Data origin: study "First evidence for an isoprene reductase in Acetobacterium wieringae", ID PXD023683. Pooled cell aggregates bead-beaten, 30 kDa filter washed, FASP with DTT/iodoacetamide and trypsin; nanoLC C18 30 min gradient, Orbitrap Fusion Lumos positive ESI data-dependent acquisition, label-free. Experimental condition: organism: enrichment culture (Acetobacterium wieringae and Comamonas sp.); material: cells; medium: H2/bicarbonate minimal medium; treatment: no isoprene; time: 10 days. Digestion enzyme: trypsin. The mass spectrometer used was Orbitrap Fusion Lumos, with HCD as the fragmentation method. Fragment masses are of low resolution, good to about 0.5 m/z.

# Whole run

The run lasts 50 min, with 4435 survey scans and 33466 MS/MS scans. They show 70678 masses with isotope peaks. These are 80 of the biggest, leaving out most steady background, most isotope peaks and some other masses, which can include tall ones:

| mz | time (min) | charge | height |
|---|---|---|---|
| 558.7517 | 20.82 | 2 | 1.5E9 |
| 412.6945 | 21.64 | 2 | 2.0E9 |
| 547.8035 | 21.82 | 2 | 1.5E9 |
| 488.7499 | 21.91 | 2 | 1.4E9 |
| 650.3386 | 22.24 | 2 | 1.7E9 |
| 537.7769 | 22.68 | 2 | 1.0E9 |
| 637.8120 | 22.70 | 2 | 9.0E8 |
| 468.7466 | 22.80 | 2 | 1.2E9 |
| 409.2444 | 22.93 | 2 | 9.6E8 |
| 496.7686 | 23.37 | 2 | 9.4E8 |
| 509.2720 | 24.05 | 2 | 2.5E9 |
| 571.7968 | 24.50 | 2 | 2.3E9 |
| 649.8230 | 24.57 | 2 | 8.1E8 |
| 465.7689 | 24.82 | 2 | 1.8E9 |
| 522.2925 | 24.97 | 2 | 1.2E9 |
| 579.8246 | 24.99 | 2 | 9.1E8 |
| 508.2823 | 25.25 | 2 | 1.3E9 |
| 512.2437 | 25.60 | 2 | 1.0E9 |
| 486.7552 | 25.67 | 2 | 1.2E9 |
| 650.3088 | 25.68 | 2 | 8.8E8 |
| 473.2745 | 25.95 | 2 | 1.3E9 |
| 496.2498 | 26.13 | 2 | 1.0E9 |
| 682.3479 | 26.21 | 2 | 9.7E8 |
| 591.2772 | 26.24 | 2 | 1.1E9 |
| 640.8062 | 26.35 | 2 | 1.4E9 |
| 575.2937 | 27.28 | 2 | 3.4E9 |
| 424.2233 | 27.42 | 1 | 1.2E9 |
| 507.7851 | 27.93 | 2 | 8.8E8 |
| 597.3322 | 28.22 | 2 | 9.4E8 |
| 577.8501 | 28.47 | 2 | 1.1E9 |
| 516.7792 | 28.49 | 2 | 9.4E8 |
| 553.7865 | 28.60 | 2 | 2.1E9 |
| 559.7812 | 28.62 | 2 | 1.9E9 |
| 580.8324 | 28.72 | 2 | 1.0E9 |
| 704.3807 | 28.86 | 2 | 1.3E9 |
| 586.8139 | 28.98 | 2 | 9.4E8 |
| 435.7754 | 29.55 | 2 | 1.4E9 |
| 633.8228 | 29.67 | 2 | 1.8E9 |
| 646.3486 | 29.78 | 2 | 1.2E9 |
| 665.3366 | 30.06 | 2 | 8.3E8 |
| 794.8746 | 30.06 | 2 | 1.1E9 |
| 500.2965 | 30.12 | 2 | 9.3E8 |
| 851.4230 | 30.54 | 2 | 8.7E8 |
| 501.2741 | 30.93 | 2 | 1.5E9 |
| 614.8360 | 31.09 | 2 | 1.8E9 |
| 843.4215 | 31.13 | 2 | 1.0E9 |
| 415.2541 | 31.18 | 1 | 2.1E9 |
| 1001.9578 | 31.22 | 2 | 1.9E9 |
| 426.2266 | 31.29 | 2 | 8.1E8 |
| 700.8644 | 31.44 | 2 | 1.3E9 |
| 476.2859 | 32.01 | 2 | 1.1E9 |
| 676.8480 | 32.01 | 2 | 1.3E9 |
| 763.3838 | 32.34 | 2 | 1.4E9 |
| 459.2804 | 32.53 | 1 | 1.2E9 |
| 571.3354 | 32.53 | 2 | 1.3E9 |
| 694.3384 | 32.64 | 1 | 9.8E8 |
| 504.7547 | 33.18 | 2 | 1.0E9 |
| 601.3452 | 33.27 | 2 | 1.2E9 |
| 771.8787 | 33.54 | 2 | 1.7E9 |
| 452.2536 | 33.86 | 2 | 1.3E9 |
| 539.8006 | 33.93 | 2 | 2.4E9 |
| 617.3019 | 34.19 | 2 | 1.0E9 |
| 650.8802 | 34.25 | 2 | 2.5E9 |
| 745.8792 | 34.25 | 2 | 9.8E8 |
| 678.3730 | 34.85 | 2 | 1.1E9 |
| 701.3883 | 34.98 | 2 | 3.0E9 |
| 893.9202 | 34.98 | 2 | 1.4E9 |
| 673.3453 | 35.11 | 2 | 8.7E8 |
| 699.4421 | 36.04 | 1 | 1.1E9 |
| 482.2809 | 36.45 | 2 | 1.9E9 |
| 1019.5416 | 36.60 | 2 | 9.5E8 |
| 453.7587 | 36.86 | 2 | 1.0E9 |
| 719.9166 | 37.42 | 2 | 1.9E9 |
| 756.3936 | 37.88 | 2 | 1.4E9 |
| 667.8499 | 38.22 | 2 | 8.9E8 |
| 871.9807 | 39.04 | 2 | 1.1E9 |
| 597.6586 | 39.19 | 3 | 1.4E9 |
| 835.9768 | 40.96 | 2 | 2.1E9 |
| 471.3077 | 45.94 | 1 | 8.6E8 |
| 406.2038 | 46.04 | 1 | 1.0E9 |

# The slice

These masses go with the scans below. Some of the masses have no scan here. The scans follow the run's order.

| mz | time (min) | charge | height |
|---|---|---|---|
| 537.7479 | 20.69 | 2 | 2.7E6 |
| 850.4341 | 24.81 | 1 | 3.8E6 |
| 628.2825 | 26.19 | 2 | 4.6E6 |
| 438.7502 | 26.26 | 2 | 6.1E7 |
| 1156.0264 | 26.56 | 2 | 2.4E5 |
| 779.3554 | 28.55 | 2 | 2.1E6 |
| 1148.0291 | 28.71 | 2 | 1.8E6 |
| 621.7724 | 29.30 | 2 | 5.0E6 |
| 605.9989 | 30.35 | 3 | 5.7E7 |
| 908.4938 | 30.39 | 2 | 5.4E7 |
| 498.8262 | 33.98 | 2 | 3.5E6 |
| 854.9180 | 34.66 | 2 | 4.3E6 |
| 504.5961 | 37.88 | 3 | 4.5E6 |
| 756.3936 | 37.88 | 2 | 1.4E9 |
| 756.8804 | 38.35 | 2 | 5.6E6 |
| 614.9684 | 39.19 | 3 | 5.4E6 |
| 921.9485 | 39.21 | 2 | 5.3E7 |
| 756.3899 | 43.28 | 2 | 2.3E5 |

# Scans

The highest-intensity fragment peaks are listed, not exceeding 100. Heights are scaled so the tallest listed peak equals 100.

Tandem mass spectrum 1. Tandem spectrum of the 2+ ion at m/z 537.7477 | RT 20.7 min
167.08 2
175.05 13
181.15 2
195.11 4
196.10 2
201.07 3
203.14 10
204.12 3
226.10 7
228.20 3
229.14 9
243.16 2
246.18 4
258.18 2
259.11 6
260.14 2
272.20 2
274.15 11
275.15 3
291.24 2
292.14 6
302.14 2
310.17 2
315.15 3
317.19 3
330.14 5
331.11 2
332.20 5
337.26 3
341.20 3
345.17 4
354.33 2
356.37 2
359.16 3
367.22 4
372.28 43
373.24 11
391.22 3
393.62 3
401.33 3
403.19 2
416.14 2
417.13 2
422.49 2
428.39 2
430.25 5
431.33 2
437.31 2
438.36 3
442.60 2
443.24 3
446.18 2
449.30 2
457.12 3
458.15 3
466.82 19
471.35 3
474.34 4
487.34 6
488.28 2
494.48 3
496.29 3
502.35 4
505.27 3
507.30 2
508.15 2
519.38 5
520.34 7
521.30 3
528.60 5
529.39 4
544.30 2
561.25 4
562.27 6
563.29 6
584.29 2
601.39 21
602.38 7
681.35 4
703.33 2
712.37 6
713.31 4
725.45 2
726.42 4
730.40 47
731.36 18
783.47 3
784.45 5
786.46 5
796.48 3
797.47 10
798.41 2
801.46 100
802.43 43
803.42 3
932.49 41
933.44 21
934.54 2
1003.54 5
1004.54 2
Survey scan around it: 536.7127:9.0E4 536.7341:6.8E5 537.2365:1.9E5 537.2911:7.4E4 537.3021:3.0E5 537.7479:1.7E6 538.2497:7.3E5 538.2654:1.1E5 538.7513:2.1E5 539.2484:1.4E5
Peak annotations: 372.28 is y3 +PQK; 487.34 is y4 +D; 601.39 is y5 +N; 730.40 is y6 +E; 801.46 is y7 +A; 932.49 is y8 +M; 466.82 is y8^2+; 1003.54 is y9 +A; 274.15 is b3 +AAM; 345.17 is b4 +A; 474.34 is b5 +E; 703.33 is b7 +ND; 258.18 is y2-NH3; 354.33 is y3-H2O; 584.29 is y5-NH3; 712.37 is y6-H2O; 784.45 is y7-NH3; 246.18 is a3; 317.19 is a4; 373.24 is y3 isotope; 488.28 is y4 isotope; 602.38 is y5 isotope; 731.36 is y6 isotope; 802.43 is y7 isotope; 933.44 is y8 isotope; 1004.54 is y9 isotope
Interpretation: AAMAENDPQK (prob. 99%)

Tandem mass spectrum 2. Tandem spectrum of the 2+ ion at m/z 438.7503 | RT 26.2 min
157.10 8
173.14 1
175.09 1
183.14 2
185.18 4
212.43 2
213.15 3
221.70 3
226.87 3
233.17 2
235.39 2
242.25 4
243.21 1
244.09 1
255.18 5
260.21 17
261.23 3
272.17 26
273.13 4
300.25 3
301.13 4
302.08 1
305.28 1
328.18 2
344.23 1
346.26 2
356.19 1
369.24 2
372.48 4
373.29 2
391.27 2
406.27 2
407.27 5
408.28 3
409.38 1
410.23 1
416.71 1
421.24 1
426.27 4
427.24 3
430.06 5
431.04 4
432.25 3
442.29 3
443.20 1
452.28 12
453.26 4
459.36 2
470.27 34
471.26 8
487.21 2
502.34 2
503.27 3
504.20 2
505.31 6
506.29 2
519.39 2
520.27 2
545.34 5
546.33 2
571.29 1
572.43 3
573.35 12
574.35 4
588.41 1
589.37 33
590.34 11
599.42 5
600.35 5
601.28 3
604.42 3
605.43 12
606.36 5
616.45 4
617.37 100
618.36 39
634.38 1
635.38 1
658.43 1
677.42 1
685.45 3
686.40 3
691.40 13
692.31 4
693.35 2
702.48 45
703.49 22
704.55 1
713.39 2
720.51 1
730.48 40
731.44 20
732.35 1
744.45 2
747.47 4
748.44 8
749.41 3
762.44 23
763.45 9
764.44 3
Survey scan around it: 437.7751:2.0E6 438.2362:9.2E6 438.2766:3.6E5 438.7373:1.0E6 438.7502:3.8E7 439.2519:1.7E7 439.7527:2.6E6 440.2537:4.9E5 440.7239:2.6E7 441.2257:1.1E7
Peak annotations: 260.21 is y2 +LK; 407.27 is y3 +F; 605.43 is y5 +PT; 272.17 is b2 +RD; 470.27 is b4 +PT; 617.37 is b5 +F; 730.48 is b6 +L; 242.25 is y2-H2O; 255.18 is b2-NH3; 452.28 is b4-H2O; 599.42 is b5-H2O; 600.35 is b5-NH3; 713.39 is b6-NH3; 442.29 is a4; 471.26 is b4 isotope; 601.28 is b5-NH3 isotope; 606.36 is y5 isotope; 618.36 is b5 isotope; 731.44 is b6 isotope
Interpretation: RDPTFLK (prob. 85%) or something unlisted (prob. 15%)

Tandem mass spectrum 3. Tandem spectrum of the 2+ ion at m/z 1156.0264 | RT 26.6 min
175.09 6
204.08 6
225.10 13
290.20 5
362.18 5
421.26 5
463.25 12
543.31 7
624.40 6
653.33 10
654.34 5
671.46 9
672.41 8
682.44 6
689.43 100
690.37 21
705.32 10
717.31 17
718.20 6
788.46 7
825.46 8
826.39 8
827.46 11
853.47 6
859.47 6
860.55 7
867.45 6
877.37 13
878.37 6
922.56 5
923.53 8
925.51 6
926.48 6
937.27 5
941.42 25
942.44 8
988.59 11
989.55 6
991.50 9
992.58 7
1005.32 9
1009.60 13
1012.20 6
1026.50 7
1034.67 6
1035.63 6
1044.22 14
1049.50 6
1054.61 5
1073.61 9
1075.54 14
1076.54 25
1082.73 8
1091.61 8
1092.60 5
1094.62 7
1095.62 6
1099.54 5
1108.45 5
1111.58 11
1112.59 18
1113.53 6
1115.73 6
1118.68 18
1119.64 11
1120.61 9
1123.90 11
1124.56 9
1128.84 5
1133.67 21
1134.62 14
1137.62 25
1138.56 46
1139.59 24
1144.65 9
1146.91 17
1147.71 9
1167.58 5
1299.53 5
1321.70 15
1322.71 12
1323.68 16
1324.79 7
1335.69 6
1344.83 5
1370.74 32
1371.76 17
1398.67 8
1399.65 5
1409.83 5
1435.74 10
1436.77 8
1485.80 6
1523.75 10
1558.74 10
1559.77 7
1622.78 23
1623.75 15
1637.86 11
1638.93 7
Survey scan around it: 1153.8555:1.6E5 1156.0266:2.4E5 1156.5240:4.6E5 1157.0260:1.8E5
Peak annotations: 362.18 is y3 +NTK; 463.25 is y4 +T; 689.43 is y6 +PE; 788.46 is y7 +V; 859.47 is y8 +A; 988.59 is y9 +E; 1144.65 is y11 +GV; 1370.74 is y13 +PE; 1485.80 is y14 +D; 1044.22 is y19^2+; 1112.59 is y20^2+ +H; 225.10 is b2 +SH; 421.26 is b4 +PV; 826.39 is b7 +EM(ox)E; 941.42 is b8 +D; 1167.58 is b10 +PE; 1323.68 is b12 +GV; 1523.75 is b14 +EA; 1622.78 is b15 +V; 671.46 is y6-H2O; 923.53 is b8-H2O; 1146.91 is prec-H2O^2+; 690.37 is y6 isotope; 942.44 is b8 isotope; 989.55 is y9 isotope; 1324.79 is b12 isotope; 1371.76 is y13 isotope; 1623.75 is b15 isotope
Interpretation: SHPVEM(ox)EDPEGVEAVPETNTK (prob. 99%)

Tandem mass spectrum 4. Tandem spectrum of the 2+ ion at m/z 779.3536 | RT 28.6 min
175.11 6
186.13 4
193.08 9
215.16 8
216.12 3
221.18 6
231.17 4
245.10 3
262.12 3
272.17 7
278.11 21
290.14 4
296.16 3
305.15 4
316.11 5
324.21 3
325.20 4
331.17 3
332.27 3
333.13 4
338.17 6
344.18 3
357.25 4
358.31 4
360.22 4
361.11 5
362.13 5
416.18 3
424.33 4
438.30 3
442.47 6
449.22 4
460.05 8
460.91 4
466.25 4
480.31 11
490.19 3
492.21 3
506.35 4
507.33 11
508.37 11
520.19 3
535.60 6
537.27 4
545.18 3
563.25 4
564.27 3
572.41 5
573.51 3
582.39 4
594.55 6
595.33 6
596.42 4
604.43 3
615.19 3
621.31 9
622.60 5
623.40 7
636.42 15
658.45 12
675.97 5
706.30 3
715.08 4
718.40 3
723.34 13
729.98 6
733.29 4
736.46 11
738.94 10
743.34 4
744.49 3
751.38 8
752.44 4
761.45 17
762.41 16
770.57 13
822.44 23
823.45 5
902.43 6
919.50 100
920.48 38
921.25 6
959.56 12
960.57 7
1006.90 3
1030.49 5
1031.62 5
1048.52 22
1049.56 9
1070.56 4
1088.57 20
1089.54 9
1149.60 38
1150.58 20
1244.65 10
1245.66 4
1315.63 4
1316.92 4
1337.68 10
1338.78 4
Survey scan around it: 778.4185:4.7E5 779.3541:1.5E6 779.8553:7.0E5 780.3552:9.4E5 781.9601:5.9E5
Peak annotations: 175.11 is y1 +R; 338.17 is y2 +Y; 466.25 is y3 +Q; 595.33 is y4 +E; 723.34 is y5 +Q; 822.44 is y6 +V; 919.50 is y7 +P; 1048.52 is y8 +E; 1149.60 is y9 +T; 1337.68 is y11 +GM; 221.18 is b2 +GY; 278.11 is b3 +G; 736.46 is b7; 449.22 is y3-NH3; 706.30 is y5-NH3; 902.43 is y7-NH3; 1030.49 is y8-H2O; 492.21 is b5-H2O; 621.31 is b6-H2O; 718.40 is b7-H2O; 193.08 is a2; 770.57 is prec-H2O^2+; 823.45 is y6 isotope; 920.48 is y7 isotope; 1049.56 is y8 isotope; 1150.58 is y9 isotope; 1338.78 is y11 isotope
Interpretation: GYGMTEPVQEQYR (prob. 99%)

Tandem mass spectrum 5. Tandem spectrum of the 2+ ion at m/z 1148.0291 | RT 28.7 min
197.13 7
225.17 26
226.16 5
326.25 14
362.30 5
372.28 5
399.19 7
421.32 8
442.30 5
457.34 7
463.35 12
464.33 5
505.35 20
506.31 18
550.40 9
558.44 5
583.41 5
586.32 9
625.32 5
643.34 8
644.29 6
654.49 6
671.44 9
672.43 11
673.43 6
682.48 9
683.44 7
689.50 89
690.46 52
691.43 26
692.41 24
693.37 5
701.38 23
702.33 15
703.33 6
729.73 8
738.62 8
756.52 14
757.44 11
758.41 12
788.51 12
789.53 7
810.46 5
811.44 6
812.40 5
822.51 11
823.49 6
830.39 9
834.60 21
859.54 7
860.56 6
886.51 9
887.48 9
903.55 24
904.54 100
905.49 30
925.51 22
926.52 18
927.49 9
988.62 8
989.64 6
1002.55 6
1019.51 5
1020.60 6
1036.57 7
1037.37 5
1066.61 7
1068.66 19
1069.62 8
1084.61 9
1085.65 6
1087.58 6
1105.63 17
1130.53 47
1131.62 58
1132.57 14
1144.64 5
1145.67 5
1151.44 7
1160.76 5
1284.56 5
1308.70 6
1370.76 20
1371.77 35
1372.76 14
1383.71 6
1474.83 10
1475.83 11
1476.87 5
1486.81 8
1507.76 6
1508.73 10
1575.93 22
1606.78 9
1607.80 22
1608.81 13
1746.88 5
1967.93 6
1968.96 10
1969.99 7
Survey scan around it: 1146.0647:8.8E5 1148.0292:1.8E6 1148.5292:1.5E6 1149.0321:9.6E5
Relative to scan 3, this peptide measures about 15.99 Da lighter. Shared peaks include that scan's y3, y4, y6, y7, y8, y9, y11 and y13. Shifted by that mass: scan 3's b7 to 810.46, b8 to 925.51, b10 to 1151.44, b14 to 1507.76, b15 to 1606.78.
Peak annotations: 362.30 is y3 +NTK; 463.35 is y4 +T; 689.50 is y6 +PE; 788.51 is y7 +V; 859.54 is y8 +A; 988.62 is y9 +E; 1087.58 is y10 +V; 1144.64 is y11 +G; 1370.76 is y13 +PE; 225.17 is b2 +SH; 421.32 is b4 +PV; 550.40 is b5 +E; 810.46 is b7 +ME; 925.51 is b8 +D; 1151.44 is b10 +PE; 1507.76 is b14; 1606.78 is b15 +V; 671.44 is y6-H2O; 672.43 is y6-NH3; 197.13 is a2; 673.43 is y6-NH3 isotope; 690.46 is y6 isotope; 789.53 is y7 isotope; 989.64 is y9 isotope
Interpretation: SHPVEMEDPEGVEAVPETNTK (prob. 99%)

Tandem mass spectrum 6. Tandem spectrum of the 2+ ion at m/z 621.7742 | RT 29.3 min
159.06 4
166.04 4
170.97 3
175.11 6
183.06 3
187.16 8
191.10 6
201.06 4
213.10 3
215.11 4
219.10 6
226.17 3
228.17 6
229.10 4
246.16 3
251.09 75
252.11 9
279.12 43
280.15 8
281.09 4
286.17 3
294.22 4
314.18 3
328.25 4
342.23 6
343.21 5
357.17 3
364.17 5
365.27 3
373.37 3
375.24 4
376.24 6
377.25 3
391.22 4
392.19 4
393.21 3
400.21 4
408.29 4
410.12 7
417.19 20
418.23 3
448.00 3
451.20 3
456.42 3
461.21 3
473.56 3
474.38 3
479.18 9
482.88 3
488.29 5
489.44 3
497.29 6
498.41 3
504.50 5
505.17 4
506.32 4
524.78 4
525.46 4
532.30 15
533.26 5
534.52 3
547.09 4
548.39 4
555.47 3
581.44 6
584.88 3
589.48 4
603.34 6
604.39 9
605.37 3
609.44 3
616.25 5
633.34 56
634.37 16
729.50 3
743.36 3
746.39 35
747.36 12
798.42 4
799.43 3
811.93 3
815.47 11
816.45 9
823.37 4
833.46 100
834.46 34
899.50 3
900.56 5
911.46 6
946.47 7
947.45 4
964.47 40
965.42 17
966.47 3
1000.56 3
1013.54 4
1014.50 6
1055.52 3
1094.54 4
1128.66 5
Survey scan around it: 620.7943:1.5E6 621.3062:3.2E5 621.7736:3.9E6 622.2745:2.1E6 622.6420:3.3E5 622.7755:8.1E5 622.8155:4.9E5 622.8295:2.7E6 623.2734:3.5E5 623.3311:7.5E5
Peak annotations: 175.11 is y1 +R; 417.19 is y3 +NQ; 532.30 is y4 +D; 633.34 is y5 +T; 746.39 is y6 +L; 833.46 is y7 +S; 964.47 is y8 +M; 279.12 is b2 +DY; 410.12 is b3 +M; 497.29 is b4 +S; 286.17 is y2-NH3; 400.21 is y3-NH3; 616.25 is y5-NH3; 815.47 is y7-H2O; 946.47 is y8-H2O; 392.19 is b3-H2O; 479.18 is b4-H2O; 251.09 is a2; 418.23 is y3 isotope; 533.26 is y4 isotope; 634.37 is y5 isotope; 747.36 is y6 isotope; 834.46 is y7 isotope; 965.42 is y8 isotope
Interpretation: DYMSLTDNQR (prob. 99%)

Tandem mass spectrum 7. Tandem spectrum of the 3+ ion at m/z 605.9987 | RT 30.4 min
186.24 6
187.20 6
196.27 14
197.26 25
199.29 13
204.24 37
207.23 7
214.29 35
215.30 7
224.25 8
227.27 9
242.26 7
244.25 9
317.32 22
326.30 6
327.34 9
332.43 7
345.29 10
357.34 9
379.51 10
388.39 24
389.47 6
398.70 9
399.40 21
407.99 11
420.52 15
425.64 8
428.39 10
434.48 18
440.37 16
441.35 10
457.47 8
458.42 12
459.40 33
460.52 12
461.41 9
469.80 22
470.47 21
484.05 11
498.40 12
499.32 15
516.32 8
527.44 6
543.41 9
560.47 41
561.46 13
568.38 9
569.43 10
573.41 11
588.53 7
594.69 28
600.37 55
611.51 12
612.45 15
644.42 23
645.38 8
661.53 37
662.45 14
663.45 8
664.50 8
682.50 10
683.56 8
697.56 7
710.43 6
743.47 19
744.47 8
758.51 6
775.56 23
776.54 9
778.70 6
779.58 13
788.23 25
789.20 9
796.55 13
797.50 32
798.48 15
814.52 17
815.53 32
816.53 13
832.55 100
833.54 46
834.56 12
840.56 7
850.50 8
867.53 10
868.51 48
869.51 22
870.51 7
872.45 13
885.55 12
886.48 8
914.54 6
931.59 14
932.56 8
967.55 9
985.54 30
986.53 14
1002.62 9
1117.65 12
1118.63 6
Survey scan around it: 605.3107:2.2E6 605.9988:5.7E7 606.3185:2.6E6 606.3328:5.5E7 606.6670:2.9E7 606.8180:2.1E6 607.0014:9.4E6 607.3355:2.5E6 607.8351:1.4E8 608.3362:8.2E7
Peak annotations: 204.24 is y2 +GK; 317.32 is y3 +I; 388.39 is y4 +A; 459.40 is y5 +A; 560.47 is y6 +T; 661.53 is y7 +T; 775.56 is y8 +N; 832.55 is y9 +G; 931.59 is y10 +V; 1002.62 is y11 +A; 1117.65 is y12 +D; 788.23 is y16^2+; 242.26 is b2 +QI; 458.42 is b4 +TD; 814.52 is b7 +KLD; 885.55 is b8 +A; 186.24 is y2-H2O; 187.20 is y2-NH3; 543.41 is y6-NH3; 644.42 is y7-NH3; 758.51 is y8-NH3; 457.47 is y10-H2O^2+; 224.25 is b2-H2O; 326.30 is b3-NH3; 440.37 is b4-H2O; 568.38 is b5-H2O; 682.50 is b6-NH3; 796.55 is b7-H2O; 797.50 is b7-NH3; 867.53 is b8-H2O; 868.51 is b8-NH3; 484.05 is b9-H2O^2+; 214.29 is a2; 407.99 is b7^2+ or y9-H2O^2+; 569.43 is b5-NH3 or b11-H2O^2+; 600.37 is prec-H2O^3+; 389.47 is y4 isotope; 460.52 is y5 isotope; 561.46 is y6 isotope; 645.38 is y7-NH3 isotope; 662.45 is y7 isotope; 776.54 is y8 isotope; 798.48 is b7-NH3 isotope; 833.54 is y9 isotope; 869.51 is b8-NH3 isotope; 886.48 is b8 isotope; 932.56 is y10 isotope; 1118.63 is y12 isotope
Interpretation: QITDKLDAVGNTTAAIGK (prob. 99%)

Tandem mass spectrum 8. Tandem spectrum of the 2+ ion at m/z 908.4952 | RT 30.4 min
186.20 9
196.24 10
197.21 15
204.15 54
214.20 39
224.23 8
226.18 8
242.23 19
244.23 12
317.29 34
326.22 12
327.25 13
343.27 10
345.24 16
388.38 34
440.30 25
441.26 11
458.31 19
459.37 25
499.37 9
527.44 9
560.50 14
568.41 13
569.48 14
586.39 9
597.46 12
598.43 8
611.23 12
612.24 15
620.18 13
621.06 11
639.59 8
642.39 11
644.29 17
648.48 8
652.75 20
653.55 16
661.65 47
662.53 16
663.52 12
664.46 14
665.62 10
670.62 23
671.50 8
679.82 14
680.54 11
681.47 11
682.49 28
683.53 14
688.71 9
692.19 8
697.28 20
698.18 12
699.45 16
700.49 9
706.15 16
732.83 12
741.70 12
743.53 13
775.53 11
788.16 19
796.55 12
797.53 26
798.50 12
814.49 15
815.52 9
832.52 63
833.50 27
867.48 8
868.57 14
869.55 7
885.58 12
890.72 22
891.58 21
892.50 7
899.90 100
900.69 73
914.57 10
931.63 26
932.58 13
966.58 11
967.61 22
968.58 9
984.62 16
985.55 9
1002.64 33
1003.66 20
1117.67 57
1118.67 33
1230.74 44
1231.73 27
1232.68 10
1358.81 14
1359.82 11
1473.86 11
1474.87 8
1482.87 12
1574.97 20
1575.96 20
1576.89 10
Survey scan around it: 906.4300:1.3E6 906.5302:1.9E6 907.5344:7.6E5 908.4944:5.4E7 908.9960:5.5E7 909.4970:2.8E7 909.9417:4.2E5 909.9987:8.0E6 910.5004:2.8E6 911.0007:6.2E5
Same neutral mass as scan 7, in a different charge state and at about the same time. The peaks in common include scan 7's y6, y7, y8, y9, y10, y11, y12 and y16^2+.
Peak annotations: 204.15 is y2 +GK; 317.29 is y3 +I; 388.38 is y4 +A; 459.37 is y5 +A; 560.50 is y6 +T; 661.65 is y7 +T; 775.53 is y8 +N; 832.52 is y9 +G; 931.63 is y10 +V; 1002.64 is y11 +A; 1117.67 is y12 +D; 1230.74 is y13 +L; 1358.81 is y14 +K; 1473.86 is y15 +D; 1574.97 is y16 +T; 788.16 is y16^2+; 242.23 is b2 +QI; 343.27 is b3 +T; 458.31 is b4 +D; 586.39 is b5 +K; 699.45 is b6 +L; 814.49 is b7 +D; 885.58 is b8 +A; 984.62 is b9 +V; 186.20 is y2-H2O; 914.57 is y10-NH3; 224.23 is b2-H2O; 326.22 is b3-NH3; 440.30 is b4-H2O; 568.41 is b5-H2O; 681.47 is b6-H2O; 682.49 is b6-NH3; 796.55 is b7-H2O; 797.53 is b7-NH3; 867.48 is b8-H2O; 868.57 is b8-NH3; 966.58 is b9-H2O; 967.61 is b9-NH3; 1482.87 is b15-NH3; 214.20 is a2; 899.90 is prec-H2O^2+; 662.53 is y7 isotope; 683.53 is b6-NH3 isotope; 700.49 is b6 isotope; 798.50 is b7-NH3 isotope; 833.50 is y9 isotope; 869.55 is b8-NH3 isotope; 932.58 is y10 isotope; 968.58 is b9-NH3 isotope; 985.55 is b9 isotope; 1003.66 is y11 isotope; 1118.67 is y12 isotope; 1231.73 is y13 isotope; 1359.82 is y14 isotope; 1474.87 is y15 isotope; 1575.96 is y16 isotope
Interpretation: QITDKLDAVGNTTAAIGK (prob. 99%)

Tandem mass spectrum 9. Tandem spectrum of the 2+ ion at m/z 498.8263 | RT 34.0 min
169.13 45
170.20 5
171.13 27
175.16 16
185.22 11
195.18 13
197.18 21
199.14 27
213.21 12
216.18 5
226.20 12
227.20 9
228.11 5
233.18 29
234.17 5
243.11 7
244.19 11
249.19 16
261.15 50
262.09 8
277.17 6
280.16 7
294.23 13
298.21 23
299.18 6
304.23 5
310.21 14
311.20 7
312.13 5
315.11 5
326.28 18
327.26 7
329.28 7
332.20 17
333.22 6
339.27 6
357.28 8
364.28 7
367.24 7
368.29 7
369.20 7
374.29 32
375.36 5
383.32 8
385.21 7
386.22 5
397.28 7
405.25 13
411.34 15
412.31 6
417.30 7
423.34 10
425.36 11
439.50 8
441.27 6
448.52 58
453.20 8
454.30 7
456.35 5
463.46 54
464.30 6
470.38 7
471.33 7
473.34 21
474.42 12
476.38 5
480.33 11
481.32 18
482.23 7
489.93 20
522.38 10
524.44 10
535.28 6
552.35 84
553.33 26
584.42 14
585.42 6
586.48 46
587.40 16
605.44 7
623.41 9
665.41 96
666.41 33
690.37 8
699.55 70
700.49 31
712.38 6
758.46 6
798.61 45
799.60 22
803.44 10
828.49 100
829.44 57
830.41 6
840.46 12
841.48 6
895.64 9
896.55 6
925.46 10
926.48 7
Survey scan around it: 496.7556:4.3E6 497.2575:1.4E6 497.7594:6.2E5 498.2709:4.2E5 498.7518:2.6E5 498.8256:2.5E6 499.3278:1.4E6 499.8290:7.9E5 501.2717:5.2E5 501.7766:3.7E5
Peak annotations: 261.15 is y2 +NK; 374.29 is y3 +I; 473.34 is y4 +V; 586.48 is y5 +L; 699.55 is y6 +I; 798.61 is y7 +V; 895.64 is y8 +P; 448.52 is y8^2+; 199.14 is b2 +TP; 298.21 is b3 +V; 411.34 is b4 +I; 524.44 is b5 +L; 623.41 is b6 +V; 244.19 is y2-NH3; 357.28 is y3-NH3; 456.35 is y4-NH3; 280.16 is b3-H2O; 605.44 is b6-H2O; 171.13 is a2; 383.32 is a4; 489.93 is prec-H2O^2+; 375.36 is y3 isotope; 412.31 is b4 isotope; 587.40 is y5 isotope; 700.49 is y6 isotope; 799.60 is y7 isotope; 896.55 is y8 isotope
Interpretation: TPVILVINK (prob. 99%)

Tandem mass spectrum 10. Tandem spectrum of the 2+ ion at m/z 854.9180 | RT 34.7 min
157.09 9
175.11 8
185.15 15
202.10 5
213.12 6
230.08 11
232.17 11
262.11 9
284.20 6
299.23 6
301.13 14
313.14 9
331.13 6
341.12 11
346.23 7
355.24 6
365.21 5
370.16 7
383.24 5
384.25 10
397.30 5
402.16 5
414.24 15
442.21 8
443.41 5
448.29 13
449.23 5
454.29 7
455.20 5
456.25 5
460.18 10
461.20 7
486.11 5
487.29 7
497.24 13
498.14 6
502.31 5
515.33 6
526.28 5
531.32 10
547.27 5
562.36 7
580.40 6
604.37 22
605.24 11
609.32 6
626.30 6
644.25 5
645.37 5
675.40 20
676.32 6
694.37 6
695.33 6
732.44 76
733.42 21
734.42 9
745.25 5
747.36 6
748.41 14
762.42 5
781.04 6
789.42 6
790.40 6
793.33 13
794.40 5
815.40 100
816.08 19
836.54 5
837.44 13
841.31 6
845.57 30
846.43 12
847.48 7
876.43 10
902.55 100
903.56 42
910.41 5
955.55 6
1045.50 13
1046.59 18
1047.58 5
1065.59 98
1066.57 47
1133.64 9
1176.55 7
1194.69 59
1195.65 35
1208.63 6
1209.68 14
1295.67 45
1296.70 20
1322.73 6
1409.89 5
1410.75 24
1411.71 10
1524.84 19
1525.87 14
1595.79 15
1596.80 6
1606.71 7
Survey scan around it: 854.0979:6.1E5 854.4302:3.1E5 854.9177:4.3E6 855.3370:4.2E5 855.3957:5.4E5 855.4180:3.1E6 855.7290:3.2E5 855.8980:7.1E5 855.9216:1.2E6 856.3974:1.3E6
Peak annotations: 175.11 is y1 +R; 262.11 is y2 +S; 448.29 is y3 +W; 547.27 is y4 +V; 604.37 is y5 +G; 675.40 is y6 +A; 732.44 is y7 +G; 845.57 is y8 +L; 902.55 is y9 +G; 1065.59 is y10 +Y; 1194.69 is y11 +E; 1295.67 is y12 +T; 1410.75 is y13 +D; 1524.84 is y14 +N; 1595.79 is y15 +A; 185.15 is b2 +IA; 299.23 is b3 +N; 414.24 is b4 +D; 515.33 is b5 +T; 644.25 is b6 +E; 1176.55 is y11-H2O; 397.30 is b4-NH3; 497.24 is b5-H2O; 626.30 is b6-H2O; 789.42 is b7-H2O; 487.29 is a5; 157.09 is a2 or y1-H2O; 449.23 is y3 isotope; 605.24 is y5 isotope; 676.32 is y6 isotope; 733.42 is y7 isotope; 903.56 is y9 isotope; 1066.57 is y10 isotope; 1195.65 is y11 isotope; 1296.70 is y12 isotope; 1411.71 is y13 isotope; 1525.87 is y14 isotope; 1596.80 is y15 isotope
Interpretation: IANDTEYGLGAGVWSR (prob. 99%)

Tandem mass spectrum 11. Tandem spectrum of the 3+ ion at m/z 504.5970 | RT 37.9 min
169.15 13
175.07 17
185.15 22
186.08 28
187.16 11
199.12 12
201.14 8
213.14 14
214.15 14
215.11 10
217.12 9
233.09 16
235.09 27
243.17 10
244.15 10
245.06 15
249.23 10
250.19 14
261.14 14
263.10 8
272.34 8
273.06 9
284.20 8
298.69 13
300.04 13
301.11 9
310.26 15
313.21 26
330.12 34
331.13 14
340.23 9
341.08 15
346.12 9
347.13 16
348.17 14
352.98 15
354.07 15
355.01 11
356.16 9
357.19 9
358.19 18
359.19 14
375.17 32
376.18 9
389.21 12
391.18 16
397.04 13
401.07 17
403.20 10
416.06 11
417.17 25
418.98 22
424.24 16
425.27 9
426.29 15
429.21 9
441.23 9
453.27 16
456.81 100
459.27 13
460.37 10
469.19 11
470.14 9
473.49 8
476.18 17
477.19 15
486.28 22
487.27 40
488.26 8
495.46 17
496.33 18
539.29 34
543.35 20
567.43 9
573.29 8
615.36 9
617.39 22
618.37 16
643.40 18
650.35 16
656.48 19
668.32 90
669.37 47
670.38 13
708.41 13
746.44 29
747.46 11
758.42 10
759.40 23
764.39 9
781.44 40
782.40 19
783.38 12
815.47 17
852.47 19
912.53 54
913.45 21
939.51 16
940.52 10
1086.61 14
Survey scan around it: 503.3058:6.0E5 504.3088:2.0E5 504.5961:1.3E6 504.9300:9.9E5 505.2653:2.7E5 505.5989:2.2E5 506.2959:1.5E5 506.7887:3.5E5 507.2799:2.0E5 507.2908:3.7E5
Peak annotations: 310.26 is y2 +YK; 424.24 is y3 +N; 539.29 is y4 +D; 668.32 is y5 +E; 781.44 is y6 +I; 852.47 is y7 +A; 939.51 is y8 +S; 1086.61 is y9 +F; 214.15 is b2 +NV; 313.21 is b3 +V; 426.29 is b4 +L; 573.29 is b5 +F; 487.27 is b9^2+; 669.37 is y5 isotope; 782.40 is y6 isotope; 940.52 is y8 isotope
Interpretation: NVVLFSAIEDNYK (prob. 99%)

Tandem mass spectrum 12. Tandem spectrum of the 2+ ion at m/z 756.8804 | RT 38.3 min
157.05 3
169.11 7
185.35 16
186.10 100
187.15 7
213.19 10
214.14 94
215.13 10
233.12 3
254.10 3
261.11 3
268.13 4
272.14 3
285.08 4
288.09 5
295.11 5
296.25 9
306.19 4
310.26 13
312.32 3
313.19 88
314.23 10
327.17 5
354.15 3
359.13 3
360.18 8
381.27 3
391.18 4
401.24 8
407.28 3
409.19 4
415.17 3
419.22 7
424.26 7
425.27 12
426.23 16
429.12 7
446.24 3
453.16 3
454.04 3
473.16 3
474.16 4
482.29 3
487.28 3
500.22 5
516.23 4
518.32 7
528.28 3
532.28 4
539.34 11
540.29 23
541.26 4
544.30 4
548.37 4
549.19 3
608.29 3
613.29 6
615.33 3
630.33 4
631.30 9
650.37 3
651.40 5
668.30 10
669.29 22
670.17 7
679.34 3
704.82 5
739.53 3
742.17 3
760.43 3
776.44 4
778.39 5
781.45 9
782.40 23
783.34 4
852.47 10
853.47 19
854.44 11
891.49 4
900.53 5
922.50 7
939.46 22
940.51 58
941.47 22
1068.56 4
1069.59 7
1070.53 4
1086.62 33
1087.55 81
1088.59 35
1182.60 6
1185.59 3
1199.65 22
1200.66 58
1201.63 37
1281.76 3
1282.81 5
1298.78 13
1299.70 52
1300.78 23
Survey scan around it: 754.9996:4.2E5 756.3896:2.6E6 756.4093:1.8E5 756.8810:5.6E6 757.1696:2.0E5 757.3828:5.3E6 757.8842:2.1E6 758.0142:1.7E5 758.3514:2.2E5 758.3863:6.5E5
Compared with scan 11, this peptide measures about 0.98 Da heavier. The peaks in common include scan 11's b2, b3, b4 and y2.
Peak annotations: 310.26 is y2 +YK; 425.27 is y3 +N(deam); 540.29 is y4 +D; 669.29 is y5 +E; 782.40 is y6 +I; 853.47 is y7 +A; 940.51 is y8 +S; 1087.55 is y9 +F; 544.30 is y9^2+; 1200.66 is y10 +L; 1299.70 is y11 +V; 650.37 is y11^2+; 214.14 is b2 +NV; 313.19 is b3 +V; 426.23 is b4 +L; 407.28 is y3-H2O; 651.40 is y5-H2O; 922.50 is y8-H2O; 1069.59 is y9-H2O; 1182.60 is y10-H2O; 1281.76 is y11-H2O; 296.25 is b3-NH3; 1185.59 is b11-H2O; 186.10 is a2; 541.26 is y4 isotope; 670.17 is y5 isotope; 783.34 is y6 isotope; 854.44 is y7 isotope; 941.47 is y8 isotope; 1201.63 is y10 isotope; 1300.78 is y11 isotope
Interpretation: NVVLFSAIEDN(deam)YK (prob. 95%)

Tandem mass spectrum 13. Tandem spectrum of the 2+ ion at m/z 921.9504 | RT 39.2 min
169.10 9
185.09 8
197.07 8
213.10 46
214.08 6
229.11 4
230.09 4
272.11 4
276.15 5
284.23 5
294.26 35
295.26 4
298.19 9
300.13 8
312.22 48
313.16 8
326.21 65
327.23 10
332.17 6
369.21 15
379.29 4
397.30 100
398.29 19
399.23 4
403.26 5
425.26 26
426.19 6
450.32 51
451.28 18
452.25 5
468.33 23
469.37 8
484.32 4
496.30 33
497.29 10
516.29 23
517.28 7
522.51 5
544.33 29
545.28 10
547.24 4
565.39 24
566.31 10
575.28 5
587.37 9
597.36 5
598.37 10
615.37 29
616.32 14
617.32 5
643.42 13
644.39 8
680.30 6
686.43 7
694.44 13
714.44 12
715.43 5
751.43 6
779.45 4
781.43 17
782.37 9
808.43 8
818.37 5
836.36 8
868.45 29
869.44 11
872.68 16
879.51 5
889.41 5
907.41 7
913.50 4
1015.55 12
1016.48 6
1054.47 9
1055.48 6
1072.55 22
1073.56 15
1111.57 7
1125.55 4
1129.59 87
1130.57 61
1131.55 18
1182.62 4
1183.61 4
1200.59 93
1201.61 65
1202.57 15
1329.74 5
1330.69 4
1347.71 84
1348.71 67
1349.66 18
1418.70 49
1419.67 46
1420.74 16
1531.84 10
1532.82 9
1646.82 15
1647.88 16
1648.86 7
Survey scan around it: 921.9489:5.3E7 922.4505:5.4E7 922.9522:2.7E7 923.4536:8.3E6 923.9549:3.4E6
Peak annotations: 294.26 is y2 +FK; 450.32 is y4 +GV; 565.39 is y5 +D; 694.44 is y6 +E; 781.43 is y7 +S; 868.45 is y8 +S; 1015.55 is y9 +F; 1072.55 is y10 +G; 1129.59 is y11 +G; 1200.59 is y12 +A; 1347.71 is y13 +F; 1418.70 is y14 +A; 1531.84 is y15 +L; 1646.82 is y16 +D; 872.68 is y17^2+ +P; 197.07 is b2 +VP; 312.22 is b3 +D; 425.26 is b4 +L; 496.30 is b5 +A; 643.42 is b6 +F; 714.44 is b7 +A; 276.15 is y2-H2O; 547.24 is y5-H2O; 1054.47 is y10-H2O; 1111.57 is y11-H2O; 1182.62 is y12-H2O; 1183.61 is y12-NH3; 1329.74 is y13-H2O; 169.10 is a2; 284.23 is a3; 397.30 is a4; 468.33 is a5; 615.37 is a6; 686.43 is a7; 426.19 is b4 isotope; 451.28 is y4 isotope; 497.29 is b5 isotope; 566.31 is y5 isotope; 715.43 is b7 isotope; 782.37 is y7 isotope; 869.44 is y8 isotope; 1016.48 is y9 isotope; 1073.56 is y10 isotope; 1130.57 is y11 isotope; 1201.61 is y12 isotope; 1348.71 is y13 isotope; 1419.67 is y14 isotope; 1532.82 is y15 isotope; 1647.88 is y16 isotope
Interpretation: VPDLAFAGGFSSEDGVFK (prob. 99%)

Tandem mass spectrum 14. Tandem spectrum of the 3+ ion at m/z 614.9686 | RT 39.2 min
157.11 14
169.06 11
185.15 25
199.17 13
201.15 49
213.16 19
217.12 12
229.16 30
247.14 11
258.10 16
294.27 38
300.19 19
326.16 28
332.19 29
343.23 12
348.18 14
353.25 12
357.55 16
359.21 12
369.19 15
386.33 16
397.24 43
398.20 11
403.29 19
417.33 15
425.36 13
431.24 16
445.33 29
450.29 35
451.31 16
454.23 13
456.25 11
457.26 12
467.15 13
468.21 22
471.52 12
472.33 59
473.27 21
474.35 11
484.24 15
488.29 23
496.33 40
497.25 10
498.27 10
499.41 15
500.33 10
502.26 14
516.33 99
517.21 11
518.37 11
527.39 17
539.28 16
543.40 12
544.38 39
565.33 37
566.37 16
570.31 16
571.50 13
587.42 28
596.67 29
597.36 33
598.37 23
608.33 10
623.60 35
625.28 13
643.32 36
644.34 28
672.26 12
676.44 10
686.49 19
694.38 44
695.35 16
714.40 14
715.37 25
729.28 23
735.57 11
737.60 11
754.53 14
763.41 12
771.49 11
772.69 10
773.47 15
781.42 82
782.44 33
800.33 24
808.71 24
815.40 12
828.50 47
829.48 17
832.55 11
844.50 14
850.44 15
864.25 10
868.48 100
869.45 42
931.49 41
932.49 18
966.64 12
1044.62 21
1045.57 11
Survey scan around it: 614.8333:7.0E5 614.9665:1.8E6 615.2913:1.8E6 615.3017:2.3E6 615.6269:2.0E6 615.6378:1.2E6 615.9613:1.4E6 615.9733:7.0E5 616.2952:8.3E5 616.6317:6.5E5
The same neutral mass as scan 13, at another charge and at about the same time. Recurring here: that scan's b6, b7, y2, y4, y5, y6, y7 and y8.
Peak annotations: 294.27 is y2 +FK; 450.29 is y4 +GV; 565.33 is y5 +D; 694.38 is y6 +E; 781.42 is y7 +S; 868.48 is y8 +S; 425.36 is b4; 496.33 is b5 +A; 643.32 is b6 +F; 714.40 is b7 +A; 771.49 is b8 +G; 828.50 is b9 +G; 488.29 is b10^2+ +F; 763.41 is y7-H2O; 850.44 is y8-H2O; 497.25 is b5 isotope; 566.37 is y5 isotope; 695.35 is y6 isotope; 782.44 is y7 isotope; 829.48 is b9 isotope; 869.45 is y8 isotope
Interpretation: VPDLAFAGGFSSEDGVFK (prob. 98%)

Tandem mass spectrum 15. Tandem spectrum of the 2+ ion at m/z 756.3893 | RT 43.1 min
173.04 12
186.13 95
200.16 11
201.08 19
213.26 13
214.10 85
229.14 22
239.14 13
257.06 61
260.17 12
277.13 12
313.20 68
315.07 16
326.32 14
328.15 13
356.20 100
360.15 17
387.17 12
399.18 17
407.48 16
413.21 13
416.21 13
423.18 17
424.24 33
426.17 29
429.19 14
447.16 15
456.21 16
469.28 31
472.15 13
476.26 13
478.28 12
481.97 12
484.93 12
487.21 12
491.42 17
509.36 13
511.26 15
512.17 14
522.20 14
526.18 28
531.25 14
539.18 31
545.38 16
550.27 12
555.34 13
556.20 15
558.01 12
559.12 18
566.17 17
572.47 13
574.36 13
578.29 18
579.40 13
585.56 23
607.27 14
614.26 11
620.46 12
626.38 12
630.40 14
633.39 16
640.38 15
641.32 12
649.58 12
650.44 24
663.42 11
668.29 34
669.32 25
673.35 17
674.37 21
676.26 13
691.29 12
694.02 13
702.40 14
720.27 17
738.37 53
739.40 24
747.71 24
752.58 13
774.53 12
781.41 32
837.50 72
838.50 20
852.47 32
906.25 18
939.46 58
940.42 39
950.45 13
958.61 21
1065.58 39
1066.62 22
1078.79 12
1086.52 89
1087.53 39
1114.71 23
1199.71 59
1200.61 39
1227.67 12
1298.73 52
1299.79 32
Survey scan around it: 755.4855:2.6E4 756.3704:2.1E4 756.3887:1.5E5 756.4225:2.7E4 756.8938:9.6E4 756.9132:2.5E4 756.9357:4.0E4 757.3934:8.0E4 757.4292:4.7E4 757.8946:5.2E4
The same neutral mass as scan 11, in a different charge state, but 5 min later. The peaks in common include that scan's b4, y3, y4, y5, y6, y7, y8 and y9.
Peak annotations: 424.24 is y3 +NYK; 539.18 is y4 +D; 668.29 is y5 +E; 781.41 is y6 +I; 852.47 is y7 +A; 939.46 is y8 +S; 1086.52 is y9 +F; 1199.71 is y10 +L; 1298.73 is y11 +V; 214.10 is b2 +NV; 313.20 is b3 +V; 426.17 is b4 +L; 522.20 is y4-NH3; 555.34 is b5-H2O; 186.13 is a2; 545.38 is a5; 940.42 is y8 isotope; 1087.53 is y9 isotope; 1200.61 is y10 isotope; 1299.79 is y11 isotope
Interpretation: NVVLFSAIEDNYK (prob. 99%)

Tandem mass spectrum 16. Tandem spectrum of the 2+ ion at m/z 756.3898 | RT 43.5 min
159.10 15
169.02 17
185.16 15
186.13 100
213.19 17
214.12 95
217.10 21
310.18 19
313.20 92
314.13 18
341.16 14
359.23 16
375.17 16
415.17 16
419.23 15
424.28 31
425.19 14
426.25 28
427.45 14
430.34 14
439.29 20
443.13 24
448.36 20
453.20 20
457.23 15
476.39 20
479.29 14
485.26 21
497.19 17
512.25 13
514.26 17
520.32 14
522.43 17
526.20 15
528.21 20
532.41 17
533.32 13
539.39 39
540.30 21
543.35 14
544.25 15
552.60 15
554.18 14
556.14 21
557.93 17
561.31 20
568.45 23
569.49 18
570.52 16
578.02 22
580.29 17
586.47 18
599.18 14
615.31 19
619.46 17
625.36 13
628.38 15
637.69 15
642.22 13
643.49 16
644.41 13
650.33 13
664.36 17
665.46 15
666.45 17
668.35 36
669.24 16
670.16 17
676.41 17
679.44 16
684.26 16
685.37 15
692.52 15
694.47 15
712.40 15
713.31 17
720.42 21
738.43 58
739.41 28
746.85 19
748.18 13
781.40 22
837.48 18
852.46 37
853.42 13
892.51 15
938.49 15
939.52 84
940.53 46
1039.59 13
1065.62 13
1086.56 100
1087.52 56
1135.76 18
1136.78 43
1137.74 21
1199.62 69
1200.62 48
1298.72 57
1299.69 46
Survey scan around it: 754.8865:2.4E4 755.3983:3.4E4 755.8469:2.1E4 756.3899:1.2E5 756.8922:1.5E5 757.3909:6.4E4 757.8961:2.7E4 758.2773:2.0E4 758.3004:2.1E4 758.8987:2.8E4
Same precursor as scan 15 and at about the same time. Recurring here: that scan's y4, y5, y6, y7, y8, y9, y10 and y11.
Peak annotations: 310.18 is y2 +YK; 424.28 is y3 +N; 539.39 is y4 +D; 668.35 is y5 +E; 781.40 is y6 +I; 852.46 is y7 +A; 939.52 is y8 +S; 1086.56 is y9 +F; 1199.62 is y10 +L; 1298.72 is y11 +V; 214.12 is b2 +NV; 313.20 is b3 +V; 426.25 is b4 +L; 186.13 is a2; 650.33 is y5-H2O or y11^2+; 669.24 is y5 isotope; 853.42 is y7 isotope; 940.53 is y8 isotope; 1087.52 is y9 isotope; 1200.62 is y10 isotope; 1299.69 is y11 isotope
Interpretation: NVVLFSAIEDNYK (prob. 99%)

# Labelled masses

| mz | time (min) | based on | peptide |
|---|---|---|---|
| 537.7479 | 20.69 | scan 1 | AAMAENDPQK |
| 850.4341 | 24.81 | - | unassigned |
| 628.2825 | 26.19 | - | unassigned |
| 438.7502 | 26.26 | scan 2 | RDPTFLK |
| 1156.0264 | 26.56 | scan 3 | SHPVEM(ox)EDPEGVEAVPETNTK |
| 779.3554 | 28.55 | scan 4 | GYGMTEPVQEQYR |
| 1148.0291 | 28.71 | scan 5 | SHPVEMEDPEGVEAVPETNTK |
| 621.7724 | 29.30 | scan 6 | DYMSLTDNQR |
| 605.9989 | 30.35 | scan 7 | QITDKLDAVGNTTAAIGK |
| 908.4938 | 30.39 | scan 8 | QITDKLDAVGNTTAAIGK |
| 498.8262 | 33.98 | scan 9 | TPVILVINK |
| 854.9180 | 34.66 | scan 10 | IANDTEYGLGAGVWSR |
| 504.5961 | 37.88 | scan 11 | NVVLFSAIEDNYK |
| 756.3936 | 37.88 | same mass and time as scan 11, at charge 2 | NVVLFSAIEDNYK |
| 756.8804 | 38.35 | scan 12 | NVVLFSAIEDN(deam)YK |
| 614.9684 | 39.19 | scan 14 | VPDLAFAGGFSSEDGVFK |
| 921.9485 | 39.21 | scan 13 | VPDLAFAGGFSSEDGVFK |
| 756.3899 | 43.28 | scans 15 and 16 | NVVLFSAIEDNYK |